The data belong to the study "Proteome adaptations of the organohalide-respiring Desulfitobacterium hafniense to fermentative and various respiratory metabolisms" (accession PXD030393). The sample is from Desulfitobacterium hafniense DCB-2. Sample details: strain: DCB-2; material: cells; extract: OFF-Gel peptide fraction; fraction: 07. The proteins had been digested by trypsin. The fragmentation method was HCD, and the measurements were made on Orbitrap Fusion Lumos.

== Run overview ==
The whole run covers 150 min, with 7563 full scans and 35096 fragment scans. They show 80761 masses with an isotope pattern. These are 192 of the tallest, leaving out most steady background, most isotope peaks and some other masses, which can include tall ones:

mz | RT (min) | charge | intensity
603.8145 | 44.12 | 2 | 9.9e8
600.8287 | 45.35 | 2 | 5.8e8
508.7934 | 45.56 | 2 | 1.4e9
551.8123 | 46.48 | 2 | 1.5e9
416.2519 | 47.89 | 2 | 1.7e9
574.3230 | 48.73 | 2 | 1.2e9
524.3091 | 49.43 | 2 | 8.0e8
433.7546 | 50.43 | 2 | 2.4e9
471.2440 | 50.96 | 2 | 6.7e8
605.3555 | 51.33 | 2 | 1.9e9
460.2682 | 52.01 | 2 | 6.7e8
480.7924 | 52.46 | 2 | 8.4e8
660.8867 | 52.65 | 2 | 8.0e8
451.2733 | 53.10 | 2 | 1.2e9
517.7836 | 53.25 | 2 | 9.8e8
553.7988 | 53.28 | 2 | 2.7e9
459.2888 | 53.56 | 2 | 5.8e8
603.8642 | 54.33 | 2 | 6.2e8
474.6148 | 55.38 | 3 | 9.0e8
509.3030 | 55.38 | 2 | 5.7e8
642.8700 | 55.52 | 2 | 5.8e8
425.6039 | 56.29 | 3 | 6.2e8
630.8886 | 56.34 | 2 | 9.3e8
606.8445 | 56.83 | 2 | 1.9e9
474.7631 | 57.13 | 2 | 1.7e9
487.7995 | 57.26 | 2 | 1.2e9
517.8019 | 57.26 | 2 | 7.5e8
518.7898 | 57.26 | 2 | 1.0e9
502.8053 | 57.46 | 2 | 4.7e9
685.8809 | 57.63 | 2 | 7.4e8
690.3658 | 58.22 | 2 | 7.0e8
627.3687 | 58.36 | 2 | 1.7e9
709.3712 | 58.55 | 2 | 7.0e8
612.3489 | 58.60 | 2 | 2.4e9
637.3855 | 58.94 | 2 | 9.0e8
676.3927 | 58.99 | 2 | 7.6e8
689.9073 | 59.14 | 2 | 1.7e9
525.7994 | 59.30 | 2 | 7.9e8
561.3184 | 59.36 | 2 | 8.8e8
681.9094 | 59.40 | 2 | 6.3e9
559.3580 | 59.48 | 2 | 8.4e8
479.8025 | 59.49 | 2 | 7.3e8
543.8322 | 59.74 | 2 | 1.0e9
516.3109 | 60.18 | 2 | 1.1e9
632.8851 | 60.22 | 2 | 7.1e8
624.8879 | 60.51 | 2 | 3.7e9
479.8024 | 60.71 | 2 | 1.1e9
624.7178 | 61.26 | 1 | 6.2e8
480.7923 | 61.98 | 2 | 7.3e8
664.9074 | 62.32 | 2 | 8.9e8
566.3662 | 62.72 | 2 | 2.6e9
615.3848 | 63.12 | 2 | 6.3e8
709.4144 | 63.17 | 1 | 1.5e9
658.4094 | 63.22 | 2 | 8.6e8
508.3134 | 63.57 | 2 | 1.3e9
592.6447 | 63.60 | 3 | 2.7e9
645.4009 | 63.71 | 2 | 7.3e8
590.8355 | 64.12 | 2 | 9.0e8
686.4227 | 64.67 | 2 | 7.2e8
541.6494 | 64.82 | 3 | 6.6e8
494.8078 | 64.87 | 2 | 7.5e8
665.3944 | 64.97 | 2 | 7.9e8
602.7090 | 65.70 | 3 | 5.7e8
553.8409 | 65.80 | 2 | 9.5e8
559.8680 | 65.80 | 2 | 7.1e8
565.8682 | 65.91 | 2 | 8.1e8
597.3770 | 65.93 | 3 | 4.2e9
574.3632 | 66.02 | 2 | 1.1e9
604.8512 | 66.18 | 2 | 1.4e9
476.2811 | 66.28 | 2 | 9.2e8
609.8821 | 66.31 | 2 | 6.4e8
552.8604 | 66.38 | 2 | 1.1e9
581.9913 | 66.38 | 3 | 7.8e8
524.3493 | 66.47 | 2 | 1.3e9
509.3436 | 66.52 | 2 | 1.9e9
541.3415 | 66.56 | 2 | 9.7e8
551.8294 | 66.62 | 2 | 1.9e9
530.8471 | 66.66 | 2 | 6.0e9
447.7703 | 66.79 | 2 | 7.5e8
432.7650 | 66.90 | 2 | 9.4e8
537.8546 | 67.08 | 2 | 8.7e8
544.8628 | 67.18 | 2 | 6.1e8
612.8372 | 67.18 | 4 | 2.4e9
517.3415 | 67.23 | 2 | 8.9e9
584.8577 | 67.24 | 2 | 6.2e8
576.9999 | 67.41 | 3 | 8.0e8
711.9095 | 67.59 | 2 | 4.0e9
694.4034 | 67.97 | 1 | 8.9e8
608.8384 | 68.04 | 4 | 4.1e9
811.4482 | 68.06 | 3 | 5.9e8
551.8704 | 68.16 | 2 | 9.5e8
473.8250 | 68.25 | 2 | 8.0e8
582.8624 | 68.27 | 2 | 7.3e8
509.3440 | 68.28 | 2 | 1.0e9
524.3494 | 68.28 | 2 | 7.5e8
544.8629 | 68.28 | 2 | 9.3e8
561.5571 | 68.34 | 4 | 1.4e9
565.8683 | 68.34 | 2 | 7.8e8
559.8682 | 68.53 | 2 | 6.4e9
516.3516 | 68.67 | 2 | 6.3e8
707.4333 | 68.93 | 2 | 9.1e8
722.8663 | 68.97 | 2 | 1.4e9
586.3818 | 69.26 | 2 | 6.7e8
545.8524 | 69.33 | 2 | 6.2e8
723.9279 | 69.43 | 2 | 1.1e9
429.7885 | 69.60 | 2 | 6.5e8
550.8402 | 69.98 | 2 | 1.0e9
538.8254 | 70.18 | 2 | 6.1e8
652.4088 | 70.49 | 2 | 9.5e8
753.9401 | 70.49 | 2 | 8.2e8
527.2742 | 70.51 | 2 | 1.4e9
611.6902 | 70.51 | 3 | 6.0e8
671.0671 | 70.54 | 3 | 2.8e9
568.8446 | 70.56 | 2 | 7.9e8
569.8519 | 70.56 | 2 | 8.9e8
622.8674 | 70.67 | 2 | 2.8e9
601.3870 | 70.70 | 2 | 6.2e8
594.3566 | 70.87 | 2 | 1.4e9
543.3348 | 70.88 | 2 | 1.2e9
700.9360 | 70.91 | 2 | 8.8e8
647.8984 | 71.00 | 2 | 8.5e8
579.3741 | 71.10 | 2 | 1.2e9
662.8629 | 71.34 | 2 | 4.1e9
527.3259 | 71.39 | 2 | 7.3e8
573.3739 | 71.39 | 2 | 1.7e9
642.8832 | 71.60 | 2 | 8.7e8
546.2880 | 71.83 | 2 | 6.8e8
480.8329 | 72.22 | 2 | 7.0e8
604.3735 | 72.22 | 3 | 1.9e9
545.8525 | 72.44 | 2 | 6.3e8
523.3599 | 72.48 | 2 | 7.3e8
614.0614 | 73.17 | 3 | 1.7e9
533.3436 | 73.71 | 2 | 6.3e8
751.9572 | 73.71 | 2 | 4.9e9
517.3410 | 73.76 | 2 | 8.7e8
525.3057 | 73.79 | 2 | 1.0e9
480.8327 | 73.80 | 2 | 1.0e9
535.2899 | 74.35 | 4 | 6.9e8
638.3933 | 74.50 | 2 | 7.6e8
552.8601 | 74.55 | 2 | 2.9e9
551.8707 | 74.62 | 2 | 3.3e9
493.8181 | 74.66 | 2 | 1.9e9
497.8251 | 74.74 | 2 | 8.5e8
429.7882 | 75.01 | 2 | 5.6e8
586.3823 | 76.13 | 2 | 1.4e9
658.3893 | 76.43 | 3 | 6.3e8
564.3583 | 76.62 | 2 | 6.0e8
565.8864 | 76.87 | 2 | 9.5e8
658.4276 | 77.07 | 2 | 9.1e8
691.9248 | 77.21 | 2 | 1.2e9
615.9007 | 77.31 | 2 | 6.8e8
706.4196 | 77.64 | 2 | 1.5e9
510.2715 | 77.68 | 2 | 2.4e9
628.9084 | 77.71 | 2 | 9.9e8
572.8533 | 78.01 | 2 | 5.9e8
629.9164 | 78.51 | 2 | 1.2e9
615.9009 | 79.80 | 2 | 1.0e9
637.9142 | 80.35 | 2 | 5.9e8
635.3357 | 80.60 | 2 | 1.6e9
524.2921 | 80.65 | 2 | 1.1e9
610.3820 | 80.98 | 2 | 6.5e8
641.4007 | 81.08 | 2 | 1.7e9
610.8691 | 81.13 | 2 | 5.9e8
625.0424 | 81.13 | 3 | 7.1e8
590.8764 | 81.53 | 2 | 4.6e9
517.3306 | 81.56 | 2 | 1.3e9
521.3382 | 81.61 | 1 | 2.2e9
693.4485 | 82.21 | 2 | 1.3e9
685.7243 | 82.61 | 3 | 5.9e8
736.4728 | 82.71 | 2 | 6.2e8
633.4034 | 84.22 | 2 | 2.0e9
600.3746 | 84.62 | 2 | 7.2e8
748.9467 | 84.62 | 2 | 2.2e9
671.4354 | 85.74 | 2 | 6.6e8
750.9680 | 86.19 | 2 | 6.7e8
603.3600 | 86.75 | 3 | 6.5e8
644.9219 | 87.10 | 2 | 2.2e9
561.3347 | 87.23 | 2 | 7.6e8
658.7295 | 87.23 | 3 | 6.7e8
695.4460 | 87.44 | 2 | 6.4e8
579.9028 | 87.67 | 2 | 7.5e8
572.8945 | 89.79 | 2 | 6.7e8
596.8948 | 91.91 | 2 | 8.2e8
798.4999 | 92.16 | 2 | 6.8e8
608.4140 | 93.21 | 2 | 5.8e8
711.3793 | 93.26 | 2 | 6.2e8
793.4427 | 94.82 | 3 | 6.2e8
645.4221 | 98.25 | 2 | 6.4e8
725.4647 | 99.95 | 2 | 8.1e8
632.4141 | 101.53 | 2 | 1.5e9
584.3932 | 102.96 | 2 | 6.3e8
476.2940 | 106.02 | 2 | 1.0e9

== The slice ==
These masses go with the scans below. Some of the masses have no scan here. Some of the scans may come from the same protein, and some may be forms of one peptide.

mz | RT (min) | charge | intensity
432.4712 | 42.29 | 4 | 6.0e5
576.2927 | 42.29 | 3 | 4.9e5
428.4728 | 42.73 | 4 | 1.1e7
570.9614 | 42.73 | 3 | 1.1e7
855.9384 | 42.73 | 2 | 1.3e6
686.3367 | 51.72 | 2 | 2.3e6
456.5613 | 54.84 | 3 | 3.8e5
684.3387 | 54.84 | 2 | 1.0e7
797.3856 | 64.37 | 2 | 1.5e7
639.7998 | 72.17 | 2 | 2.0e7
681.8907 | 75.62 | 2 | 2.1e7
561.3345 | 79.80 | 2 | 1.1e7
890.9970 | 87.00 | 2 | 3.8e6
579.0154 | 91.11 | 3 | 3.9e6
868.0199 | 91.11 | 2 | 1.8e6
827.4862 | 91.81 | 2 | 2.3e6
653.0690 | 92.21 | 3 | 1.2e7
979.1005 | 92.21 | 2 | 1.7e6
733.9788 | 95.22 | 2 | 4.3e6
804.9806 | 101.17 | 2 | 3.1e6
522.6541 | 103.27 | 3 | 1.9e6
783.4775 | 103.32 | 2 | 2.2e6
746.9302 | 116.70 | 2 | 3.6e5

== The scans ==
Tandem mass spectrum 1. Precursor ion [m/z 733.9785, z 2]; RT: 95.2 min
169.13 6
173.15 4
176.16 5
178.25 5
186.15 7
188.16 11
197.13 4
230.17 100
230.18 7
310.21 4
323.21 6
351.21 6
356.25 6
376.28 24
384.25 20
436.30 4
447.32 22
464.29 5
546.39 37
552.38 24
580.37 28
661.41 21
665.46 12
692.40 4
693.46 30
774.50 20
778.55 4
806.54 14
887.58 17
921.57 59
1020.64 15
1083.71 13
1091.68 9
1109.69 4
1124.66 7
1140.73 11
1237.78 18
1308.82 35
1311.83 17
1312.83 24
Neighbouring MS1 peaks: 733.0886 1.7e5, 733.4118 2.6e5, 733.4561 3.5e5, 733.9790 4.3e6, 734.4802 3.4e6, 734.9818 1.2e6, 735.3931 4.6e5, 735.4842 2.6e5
Fragment matches:
ion	m/z
y1	376.28
y2	447.32
y3	546.39
y4	661.41
y5	774.50
y6	887.58
y8	1083.71
y9	1140.73
b2	384.25
b4	580.37
b5	693.46
b6	806.54
b7	921.57
b8	1020.64
b9	1091.68
a2	356.25
a4	552.38
a5	665.46
a6	778.55
int(PV-CO)	169.13
int(PV)	197.13
int(PVL)	310.21
whole tag	230.17
Call: (tmt)-PGPVLIDVAK(tmt), 0.99

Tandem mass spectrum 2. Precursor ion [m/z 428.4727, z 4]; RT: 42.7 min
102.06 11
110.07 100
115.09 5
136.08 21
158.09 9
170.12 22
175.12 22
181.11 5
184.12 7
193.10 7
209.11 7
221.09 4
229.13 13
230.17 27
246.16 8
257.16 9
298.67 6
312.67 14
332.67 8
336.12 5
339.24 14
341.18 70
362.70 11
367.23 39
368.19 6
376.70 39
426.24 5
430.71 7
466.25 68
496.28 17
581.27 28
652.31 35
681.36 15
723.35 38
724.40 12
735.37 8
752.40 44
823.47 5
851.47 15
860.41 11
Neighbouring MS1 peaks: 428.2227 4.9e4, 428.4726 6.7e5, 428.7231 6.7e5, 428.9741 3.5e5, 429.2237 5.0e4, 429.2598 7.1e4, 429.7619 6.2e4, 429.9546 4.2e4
Fragment matches:
ion	m/z
y1	175.12
y2	246.16
y4	466.25
y5	581.27
y6	652.31
y7	723.35
y8	860.41
y8++	430.71
b1	367.23
b1++	184.12
b2	496.28
b3++	312.67
b4	681.36
b4++	341.18
b5	752.40
b5++	376.70
b6	851.47
b6++	426.24
y1-NH3	158.09
y2-NH3	229.13
b4-NH3++	332.67
b5-NH3	735.37
b5-NH3++	368.19
a1	339.24
a5	724.40
a6	823.47
int(HA-CO)	181.11
int(GY-CO)	193.10
int(HA)	209.11
int(GY)	221.09
int(DGY)	336.12
imm. E	102.06
imm. H	110.07
imm. Y	136.08
whole tag	230.17
Call: (tmt)-HEQGAVHAADGYAR, 0.99

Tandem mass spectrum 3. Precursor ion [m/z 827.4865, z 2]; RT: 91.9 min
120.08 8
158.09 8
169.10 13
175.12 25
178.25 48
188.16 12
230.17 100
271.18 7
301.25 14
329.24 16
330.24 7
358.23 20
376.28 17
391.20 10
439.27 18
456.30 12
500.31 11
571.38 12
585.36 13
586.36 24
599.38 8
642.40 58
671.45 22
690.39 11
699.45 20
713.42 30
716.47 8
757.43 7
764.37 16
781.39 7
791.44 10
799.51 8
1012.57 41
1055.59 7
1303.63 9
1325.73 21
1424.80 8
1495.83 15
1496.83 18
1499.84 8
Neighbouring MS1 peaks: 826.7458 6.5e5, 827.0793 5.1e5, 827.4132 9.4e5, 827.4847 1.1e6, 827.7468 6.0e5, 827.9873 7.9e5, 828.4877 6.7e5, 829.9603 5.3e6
Fragment matches:
ion	m/z
y1	175.12
y4	456.30
y6	642.40
y7	757.43
y10	1055.59
y14	1325.73
b1	329.24
b4	500.31
b5	599.38
b6	713.42
b9	1012.57
y1-NH3	158.09
y2-NH3	271.18
y4-NH3	439.27
a1	301.25
a5	571.38
whole tag	230.17
Call: (tmt)-VGGGVNLADVSPALR, 0.99

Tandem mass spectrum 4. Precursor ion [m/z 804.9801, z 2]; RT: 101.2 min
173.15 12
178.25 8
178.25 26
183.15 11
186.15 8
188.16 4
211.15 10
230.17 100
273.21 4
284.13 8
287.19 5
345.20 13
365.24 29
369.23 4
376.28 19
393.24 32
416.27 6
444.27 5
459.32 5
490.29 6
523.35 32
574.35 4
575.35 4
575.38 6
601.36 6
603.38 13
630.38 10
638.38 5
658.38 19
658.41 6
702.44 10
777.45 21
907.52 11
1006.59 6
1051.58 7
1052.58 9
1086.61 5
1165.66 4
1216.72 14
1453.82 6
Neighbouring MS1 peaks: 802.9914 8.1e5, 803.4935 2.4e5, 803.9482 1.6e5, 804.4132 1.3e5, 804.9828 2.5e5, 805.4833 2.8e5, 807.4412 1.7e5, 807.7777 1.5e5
Fragment matches:
ion	m/z
y1	376.28
y2	523.35
y3	638.38
y6	907.52
y7	1006.59
y9	1216.72
b1	393.24
b2	490.29
b3	603.38
b4	702.44
b8	1086.61
a1	365.24
a3	575.38
int(PAD)	284.13
whole tag	230.17
Call: (tmt)-YPLVTPADFK(tmt), 0.99

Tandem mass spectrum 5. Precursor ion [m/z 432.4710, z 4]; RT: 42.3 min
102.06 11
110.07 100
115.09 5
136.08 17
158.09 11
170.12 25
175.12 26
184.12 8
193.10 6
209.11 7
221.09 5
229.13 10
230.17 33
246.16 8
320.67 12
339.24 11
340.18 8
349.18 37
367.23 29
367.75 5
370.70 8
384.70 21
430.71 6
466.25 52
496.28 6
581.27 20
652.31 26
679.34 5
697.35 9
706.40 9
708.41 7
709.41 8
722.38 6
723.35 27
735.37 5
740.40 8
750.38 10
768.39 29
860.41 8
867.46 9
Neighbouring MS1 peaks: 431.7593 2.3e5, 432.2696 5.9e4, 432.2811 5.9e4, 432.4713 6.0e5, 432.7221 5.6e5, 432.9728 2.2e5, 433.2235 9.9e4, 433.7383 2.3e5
Fragment matches: nothing assigned
Call: no peptide assigned

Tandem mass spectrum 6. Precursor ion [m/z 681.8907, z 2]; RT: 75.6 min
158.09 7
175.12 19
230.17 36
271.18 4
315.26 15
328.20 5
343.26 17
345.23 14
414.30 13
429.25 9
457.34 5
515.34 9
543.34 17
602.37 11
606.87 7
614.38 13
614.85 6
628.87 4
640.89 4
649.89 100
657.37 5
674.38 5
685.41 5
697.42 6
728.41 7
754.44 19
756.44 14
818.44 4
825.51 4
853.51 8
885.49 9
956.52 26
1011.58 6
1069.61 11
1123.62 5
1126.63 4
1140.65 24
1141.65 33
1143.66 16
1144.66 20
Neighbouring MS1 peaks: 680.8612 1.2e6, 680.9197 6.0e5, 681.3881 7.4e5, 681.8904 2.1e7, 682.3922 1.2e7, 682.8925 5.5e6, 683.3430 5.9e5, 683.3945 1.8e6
Fragment matches:
ion	m/z
y1	175.12
y3	345.23
y6	602.37
b1	343.26
b2	414.30
b3	543.34
b4	614.38
b6	818.44
y1-NH3	158.09
y2-NH3	271.18
y3-NH3	328.20
y4-NH3	429.25
y7-CH4SO	685.41
y8-CH4SO	756.44
y9-CH4SO	885.49
y10-CH4SO	956.52
b5-CH4SO	697.42
b6-CH4SO	754.44
b7-CH4SO	853.51
b9-CH4SO	1011.58
a1	315.26
a3	515.34
precursor-CH4SO++	649.89
whole tag	230.17
Call: (tmt)-LAEAM(ox)GVTGLR, 0.99

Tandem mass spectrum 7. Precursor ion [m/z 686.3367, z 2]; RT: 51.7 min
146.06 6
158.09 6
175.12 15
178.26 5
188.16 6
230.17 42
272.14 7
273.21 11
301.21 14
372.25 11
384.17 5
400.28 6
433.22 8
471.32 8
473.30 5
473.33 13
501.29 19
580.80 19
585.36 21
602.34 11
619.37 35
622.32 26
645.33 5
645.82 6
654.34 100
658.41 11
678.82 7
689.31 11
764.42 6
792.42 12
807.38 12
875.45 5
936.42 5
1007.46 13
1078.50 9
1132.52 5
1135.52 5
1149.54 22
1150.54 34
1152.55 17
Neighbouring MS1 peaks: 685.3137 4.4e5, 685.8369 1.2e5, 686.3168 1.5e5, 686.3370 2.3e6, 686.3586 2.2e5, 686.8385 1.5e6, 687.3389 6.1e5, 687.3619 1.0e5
Fragment matches:
ion	m/z
y1	175.12
y4	433.22
b1	301.21
b2	372.25
b3	501.29
b4	602.34
b5	792.42
y1-NH3	158.09
y2-NH3	272.14
y7-CH4SO	807.38
y8-CH4SO	936.42
y9-CH4SO	1007.46
b6-CH4SO	875.45
a1	273.21
a3	473.30
a5	764.42
precursor-CH4SO++	654.34
whole tag	230.17
Call: (tmt)-AAETW(kyn)M(ox)GSNR, 0.90

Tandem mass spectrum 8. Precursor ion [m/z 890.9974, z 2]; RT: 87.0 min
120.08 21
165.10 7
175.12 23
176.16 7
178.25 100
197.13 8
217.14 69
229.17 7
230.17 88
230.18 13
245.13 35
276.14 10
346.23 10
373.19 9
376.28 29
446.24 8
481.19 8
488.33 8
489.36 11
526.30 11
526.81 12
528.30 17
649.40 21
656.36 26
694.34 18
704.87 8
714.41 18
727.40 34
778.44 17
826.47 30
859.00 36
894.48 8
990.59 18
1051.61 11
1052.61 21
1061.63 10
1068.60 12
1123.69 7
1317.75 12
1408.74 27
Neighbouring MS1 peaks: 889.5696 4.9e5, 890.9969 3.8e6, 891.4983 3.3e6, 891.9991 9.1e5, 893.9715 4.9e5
Fragment matches:
ion	m/z
y1	376.28
y2	489.36
y3	649.40
y4	778.44
y6	990.59
y7	1061.63
y10	1317.75
b4-CH4SO	528.30
b5-CH4SO	656.36
b6-CH4SO	727.40
b7-CH4SO	826.47
b9-CH4SO	1068.60
precursor-CH4SO++	859.00
whole tag	230.17
Call: (tmt)-M(ox)SGAQAVIEC(cam)LK(tmt), 0.90

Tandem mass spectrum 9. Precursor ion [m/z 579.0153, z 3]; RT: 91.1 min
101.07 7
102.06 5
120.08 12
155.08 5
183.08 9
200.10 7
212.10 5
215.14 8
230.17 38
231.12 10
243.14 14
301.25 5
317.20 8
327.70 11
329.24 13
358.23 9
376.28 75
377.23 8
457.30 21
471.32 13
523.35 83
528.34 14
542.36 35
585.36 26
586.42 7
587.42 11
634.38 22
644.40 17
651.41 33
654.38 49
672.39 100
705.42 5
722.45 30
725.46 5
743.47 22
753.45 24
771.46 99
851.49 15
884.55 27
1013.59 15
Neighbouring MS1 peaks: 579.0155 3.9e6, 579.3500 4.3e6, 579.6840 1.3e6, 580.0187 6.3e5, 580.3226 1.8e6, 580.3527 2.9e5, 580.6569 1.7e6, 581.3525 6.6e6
Fragment matches:
ion	m/z
y1	376.28
y2	523.35
y3	651.41
y4	722.45
y5	851.49
b1	329.24
b2	457.30
b3	528.34
b4	585.36
b5	672.39
b6	771.46
b7	884.55
b8	1013.59
y3-NH3	634.38
y4-NH3	705.42
b5-H2O	654.38
b6-H2O	753.45
a1	301.25
a5	644.40
a6	743.47
int(QA)	200.10
int(LE-CO)	215.14
int(LE)	243.14
imm. Q	101.07
imm. E	102.06
imm. F	120.08
whole tag	230.17
Call: (tmt)-VQAGSVLEAQFK(tmt), 0.99

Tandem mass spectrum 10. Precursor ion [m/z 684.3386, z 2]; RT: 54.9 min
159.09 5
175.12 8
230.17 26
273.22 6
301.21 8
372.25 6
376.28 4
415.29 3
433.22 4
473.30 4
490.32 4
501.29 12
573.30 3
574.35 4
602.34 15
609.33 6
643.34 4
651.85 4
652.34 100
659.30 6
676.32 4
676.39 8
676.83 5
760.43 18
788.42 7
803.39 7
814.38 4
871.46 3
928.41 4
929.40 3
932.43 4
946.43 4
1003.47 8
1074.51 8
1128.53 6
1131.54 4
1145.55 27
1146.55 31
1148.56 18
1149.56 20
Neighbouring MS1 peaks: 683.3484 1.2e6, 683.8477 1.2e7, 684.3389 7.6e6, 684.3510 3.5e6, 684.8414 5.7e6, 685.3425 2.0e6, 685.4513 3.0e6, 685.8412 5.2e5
Compared with scan 7, the neutral mass is about 4.00 Da lighter. Shared peaks include scan 7's b1, b2, b3, b4, y1 and y4. Shifted by that mass: that scan's b5 to 788.42.
Fragment matches:
ion	m/z
y1	175.12
y4	433.22
b1	301.21
b2	372.25
b3	501.29
b4	602.34
b5	788.42
y7-CH4SO	803.39
y8-CH4SO	932.43
y9-CH4SO	1003.47
b6-CH4SO	871.46
a1	273.22
a3	473.30
a4	574.35
a5	760.43
precursor-CH4SO++	652.34
imm. W	159.09
whole tag	230.17
Call: (tmt)-AAETWM(ox)GSNR, 0.99

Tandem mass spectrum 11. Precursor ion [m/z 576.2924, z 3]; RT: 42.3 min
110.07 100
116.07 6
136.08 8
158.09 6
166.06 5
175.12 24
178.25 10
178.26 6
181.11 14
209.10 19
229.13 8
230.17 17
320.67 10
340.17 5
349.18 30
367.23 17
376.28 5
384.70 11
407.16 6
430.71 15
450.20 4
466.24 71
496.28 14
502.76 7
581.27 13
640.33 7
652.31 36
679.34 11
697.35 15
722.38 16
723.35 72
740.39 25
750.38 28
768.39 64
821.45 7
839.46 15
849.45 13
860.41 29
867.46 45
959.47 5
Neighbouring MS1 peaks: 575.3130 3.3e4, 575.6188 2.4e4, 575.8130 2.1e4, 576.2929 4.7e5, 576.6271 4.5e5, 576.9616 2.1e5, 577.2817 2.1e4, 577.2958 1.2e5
Fragment matches: nothing assigned
Call: unknown

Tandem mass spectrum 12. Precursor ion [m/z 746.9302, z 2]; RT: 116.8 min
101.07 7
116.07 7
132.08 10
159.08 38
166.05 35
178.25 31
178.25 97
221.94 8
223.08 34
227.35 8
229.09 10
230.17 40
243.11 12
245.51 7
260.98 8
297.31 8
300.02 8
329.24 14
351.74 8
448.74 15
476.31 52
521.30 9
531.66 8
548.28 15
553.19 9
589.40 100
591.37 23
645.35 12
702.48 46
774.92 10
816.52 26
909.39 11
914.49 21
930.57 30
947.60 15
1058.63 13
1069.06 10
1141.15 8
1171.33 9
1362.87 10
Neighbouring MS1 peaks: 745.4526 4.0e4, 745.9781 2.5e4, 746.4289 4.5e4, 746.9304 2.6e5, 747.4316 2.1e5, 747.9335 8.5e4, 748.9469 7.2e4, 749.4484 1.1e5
Fragment matches:
ion	m/z
y1	166.05
y2	223.08
b1	329.24
b2	476.31
b3	589.40
b4	702.48
b5	816.52
b6	930.57
b7	1058.63
y2-CH4SO	159.08
int(NN)	229.09
int(NQ)	243.11
whole tag	230.17
Call: (tmt)-VFILNNQVLGM(ox), 0.99

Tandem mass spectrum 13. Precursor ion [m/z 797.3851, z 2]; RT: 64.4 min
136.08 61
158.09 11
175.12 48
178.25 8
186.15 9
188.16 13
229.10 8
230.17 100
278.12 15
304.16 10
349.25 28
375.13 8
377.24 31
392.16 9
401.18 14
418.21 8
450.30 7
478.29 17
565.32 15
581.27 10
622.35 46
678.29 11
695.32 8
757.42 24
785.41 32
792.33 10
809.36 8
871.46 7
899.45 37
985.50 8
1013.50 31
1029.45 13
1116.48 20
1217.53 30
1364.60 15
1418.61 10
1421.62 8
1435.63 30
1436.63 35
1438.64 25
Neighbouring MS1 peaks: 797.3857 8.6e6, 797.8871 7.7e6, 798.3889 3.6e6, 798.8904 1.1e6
Fragment matches:
ion	m/z
y1	175.12
y2	304.16
y3	418.21
y4	581.27
y5	695.32
y6	809.36
y8	1029.45
y9	1116.48
y10	1217.53
b1	377.24
b2	478.29
b3	565.32
b4	622.35
b5	785.41
b6	899.45
b7	1013.50
y1-NH3	158.09
y3-NH3	401.18
y5-NH3	678.29
y6-NH3	792.33
a1	349.25
a2	450.30
a5	757.42
a6	871.46
a7	985.50
int(NN)	229.10
int(YN)	278.12
int(YNN)	392.16
imm. Y	136.08
whole tag	230.17
Call: (tmt)-FTSGYNNYNER, 0.99

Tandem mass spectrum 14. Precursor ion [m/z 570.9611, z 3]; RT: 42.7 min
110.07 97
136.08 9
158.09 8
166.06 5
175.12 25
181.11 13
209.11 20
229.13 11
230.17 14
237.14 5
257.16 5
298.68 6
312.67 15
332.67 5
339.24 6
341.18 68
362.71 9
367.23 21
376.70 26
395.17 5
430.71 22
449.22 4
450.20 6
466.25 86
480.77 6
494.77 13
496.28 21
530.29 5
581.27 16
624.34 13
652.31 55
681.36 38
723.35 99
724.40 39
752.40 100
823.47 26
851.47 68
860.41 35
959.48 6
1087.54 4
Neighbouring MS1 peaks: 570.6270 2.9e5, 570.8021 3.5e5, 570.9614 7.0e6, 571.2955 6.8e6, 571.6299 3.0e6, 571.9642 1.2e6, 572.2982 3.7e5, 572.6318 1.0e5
Same neutral mass as scan 2, in a different charge state and at about the same time. Recurring here: that scan's b6, y1, y4, y5, y6, y7, y8 and y8++.
Fragment matches:
ion	m/z
y1	175.12
y4	466.25
y5	581.27
y6	652.31
y7	723.35
y8	860.41
y8++	430.71
y9	959.48
y11	1087.54
b1	367.23
b2	496.28
b3	624.34
b3++	312.67
b4	681.36
b4++	341.18
b5	752.40
b5++	376.70
b6	851.47
b7++	494.77
b8++	530.29
y1-NH3	158.09
y2-NH3	229.13
y4-NH3	449.22
b4-NH3++	332.67
a1	339.24
a5	724.40
a6	823.47
int(HA-CO)	181.11
int(HA)	209.11
int(VH)	237.14
int(HAAD)	395.17
imm. H	110.07
imm. Y	136.08
whole tag	230.17
Call: (tmt)-HEQGAVHAADGYAR, 0.99

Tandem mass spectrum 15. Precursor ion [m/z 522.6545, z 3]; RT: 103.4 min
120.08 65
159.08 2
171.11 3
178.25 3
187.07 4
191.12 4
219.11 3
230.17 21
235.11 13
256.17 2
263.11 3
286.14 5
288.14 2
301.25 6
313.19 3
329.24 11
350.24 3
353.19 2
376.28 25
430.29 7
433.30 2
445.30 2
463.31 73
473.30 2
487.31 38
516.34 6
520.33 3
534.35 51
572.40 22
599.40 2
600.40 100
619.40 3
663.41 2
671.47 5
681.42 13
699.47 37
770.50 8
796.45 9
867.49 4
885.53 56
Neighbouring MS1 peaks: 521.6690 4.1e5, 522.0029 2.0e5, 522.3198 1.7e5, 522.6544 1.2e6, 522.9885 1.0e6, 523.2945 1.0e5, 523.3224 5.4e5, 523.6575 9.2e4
Fragment matches:
ion	m/z
y1	376.28
y2	463.31
y3	534.35
y4	681.42
y5	796.45
y6	867.49
b1	329.24
b2	430.29
b3	487.31
b4	600.40
b5	699.47
b6	770.50
b7	885.53
y2-H2O	445.30
y3-H2O	516.34
y4-H2O	663.41
a1	301.25
a4	572.40
a5	671.47
int(TG)	159.08
int(GL)	171.11
int(AD)	187.07
int(FA-CO)	191.12
int(FA)	219.11
int(DF-CO)	235.11
int(DF)	263.11
int(VAD)	286.14
imm. F	120.08
whole tag	230.17
Call: (tmt)-VTGLVADFASK(tmt), 0.99

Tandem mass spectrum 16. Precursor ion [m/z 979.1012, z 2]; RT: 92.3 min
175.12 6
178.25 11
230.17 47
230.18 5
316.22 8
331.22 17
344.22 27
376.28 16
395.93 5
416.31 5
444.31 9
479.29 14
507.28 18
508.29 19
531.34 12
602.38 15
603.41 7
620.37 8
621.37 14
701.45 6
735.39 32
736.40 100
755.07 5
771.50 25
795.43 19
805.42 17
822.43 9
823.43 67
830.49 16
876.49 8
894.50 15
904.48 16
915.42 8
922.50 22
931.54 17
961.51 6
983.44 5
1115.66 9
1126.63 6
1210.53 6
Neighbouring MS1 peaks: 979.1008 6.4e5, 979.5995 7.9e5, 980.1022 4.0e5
Fragment matches:
ion	m/z
y1	376.28
y3	603.41
y5	771.50
b1	331.22
b2	444.31
b3	531.34
b4	602.38
b5	701.45
b6	830.49
b7	931.54
b9	1115.66
y10-NH3++	620.37
a2	416.31
whole tag	230.17
Call: (tmt)-TISAVETIAAPAQVK(tmt), 0.99

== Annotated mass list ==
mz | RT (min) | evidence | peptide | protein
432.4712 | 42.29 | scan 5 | no label | -
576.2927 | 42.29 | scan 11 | no label | -
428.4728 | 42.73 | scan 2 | (tmt)-HEQGAVHAADGYAR | Acetolactate synthase (B8FQU7)
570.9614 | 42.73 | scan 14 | (tmt)-HEQGAVHAADGYAR | Acetolactate synthase (B8FQU7)
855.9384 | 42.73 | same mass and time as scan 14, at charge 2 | (tmt)-HEQGAVHAADGYAR | Acetolactate synthase (B8FQU7)
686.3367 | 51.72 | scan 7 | (tmt)-AAETW(kyn)M(ox)GSNR | Acetolactate synthase (B8FQU7)
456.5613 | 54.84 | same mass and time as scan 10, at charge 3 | (tmt)-AAETWM(ox)GSNR | Acetolactate synthase (B8FQU7)
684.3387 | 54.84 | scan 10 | (tmt)-AAETWM(ox)GSNR | Acetolactate synthase (B8FQU7)
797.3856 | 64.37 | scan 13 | (tmt)-FTSGYNNYNER | Propeptide PepSY amd peptidase M4 (B8G254)
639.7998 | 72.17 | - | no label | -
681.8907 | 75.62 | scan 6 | (tmt)-LAEAM(ox)GVTGLR | Acetolactate synthase (B8FQU7)
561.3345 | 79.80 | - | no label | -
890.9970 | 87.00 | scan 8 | (tmt)-M(ox)SGAQAVIEC(cam)LK(tmt) | Acetolactate synthase (B8FQU7)
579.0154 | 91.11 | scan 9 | (tmt)-VQAGSVLEAQFK(tmt) | TRAP dicarboxylate transporter, DctP subunit (B8FZQ3)
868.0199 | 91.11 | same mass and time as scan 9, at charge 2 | (tmt)-VQAGSVLEAQFK(tmt) | TRAP dicarboxylate transporter, DctP subunit (B8FZQ3)
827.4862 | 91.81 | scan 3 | (tmt)-VGGGVNLADVSPALR | Acetolactate synthase (B8FQU7)
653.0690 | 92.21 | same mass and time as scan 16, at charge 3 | (tmt)-TISAVETIAAPAQVK(tmt) | Propeptide PepSY amd peptidase M4 (B8G254)
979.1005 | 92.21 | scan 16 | (tmt)-TISAVETIAAPAQVK(tmt) | Propeptide PepSY amd peptidase M4 (B8G254)
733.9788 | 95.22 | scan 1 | (tmt)-PGPVLIDVAK(tmt) | Acetolactate synthase (B8FQU7)
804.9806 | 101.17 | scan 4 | (tmt)-YPLVTPADFK(tmt) | TRAP dicarboxylate transporter, DctP subunit (B8FZQ3)
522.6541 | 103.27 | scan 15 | (tmt)-VTGLVADFASK(tmt) | Acetolactate synthase (B8FQU7)
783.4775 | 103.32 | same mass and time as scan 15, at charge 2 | (tmt)-VTGLVADFASK(tmt) | Acetolactate synthase (B8FQU7)
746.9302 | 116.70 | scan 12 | (tmt)-VFILNNQVLGM(ox) | Acetolactate synthase (B8FQU7)

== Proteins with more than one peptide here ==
- Scans 1, 2, 3, 6, 7, 8, 10, 12, 14 and 15: 8 peptides of Acetolactate synthase (Dhaf_3617, B8FQU7). These scans cover residues 3-14, 48-61, 152-161, 209-223, 283-293, 335-344, 466-476 and 503-513 of its 563 residues.
- Scans 4 and 9: 2 peptides of TRAP dicarboxylate transporter, DctP subunit (Dhaf_1067, B8FZQ3). These scans cover residues 183-192 and 198-209 of its 356 residues.
- Scans 13 and 16: 2 peptides of Propeptide PepSY amd peptidase M4 (Dhaf_1316, B8G254). These scans cover residues 37-51 and 74-84 of its 742 residues.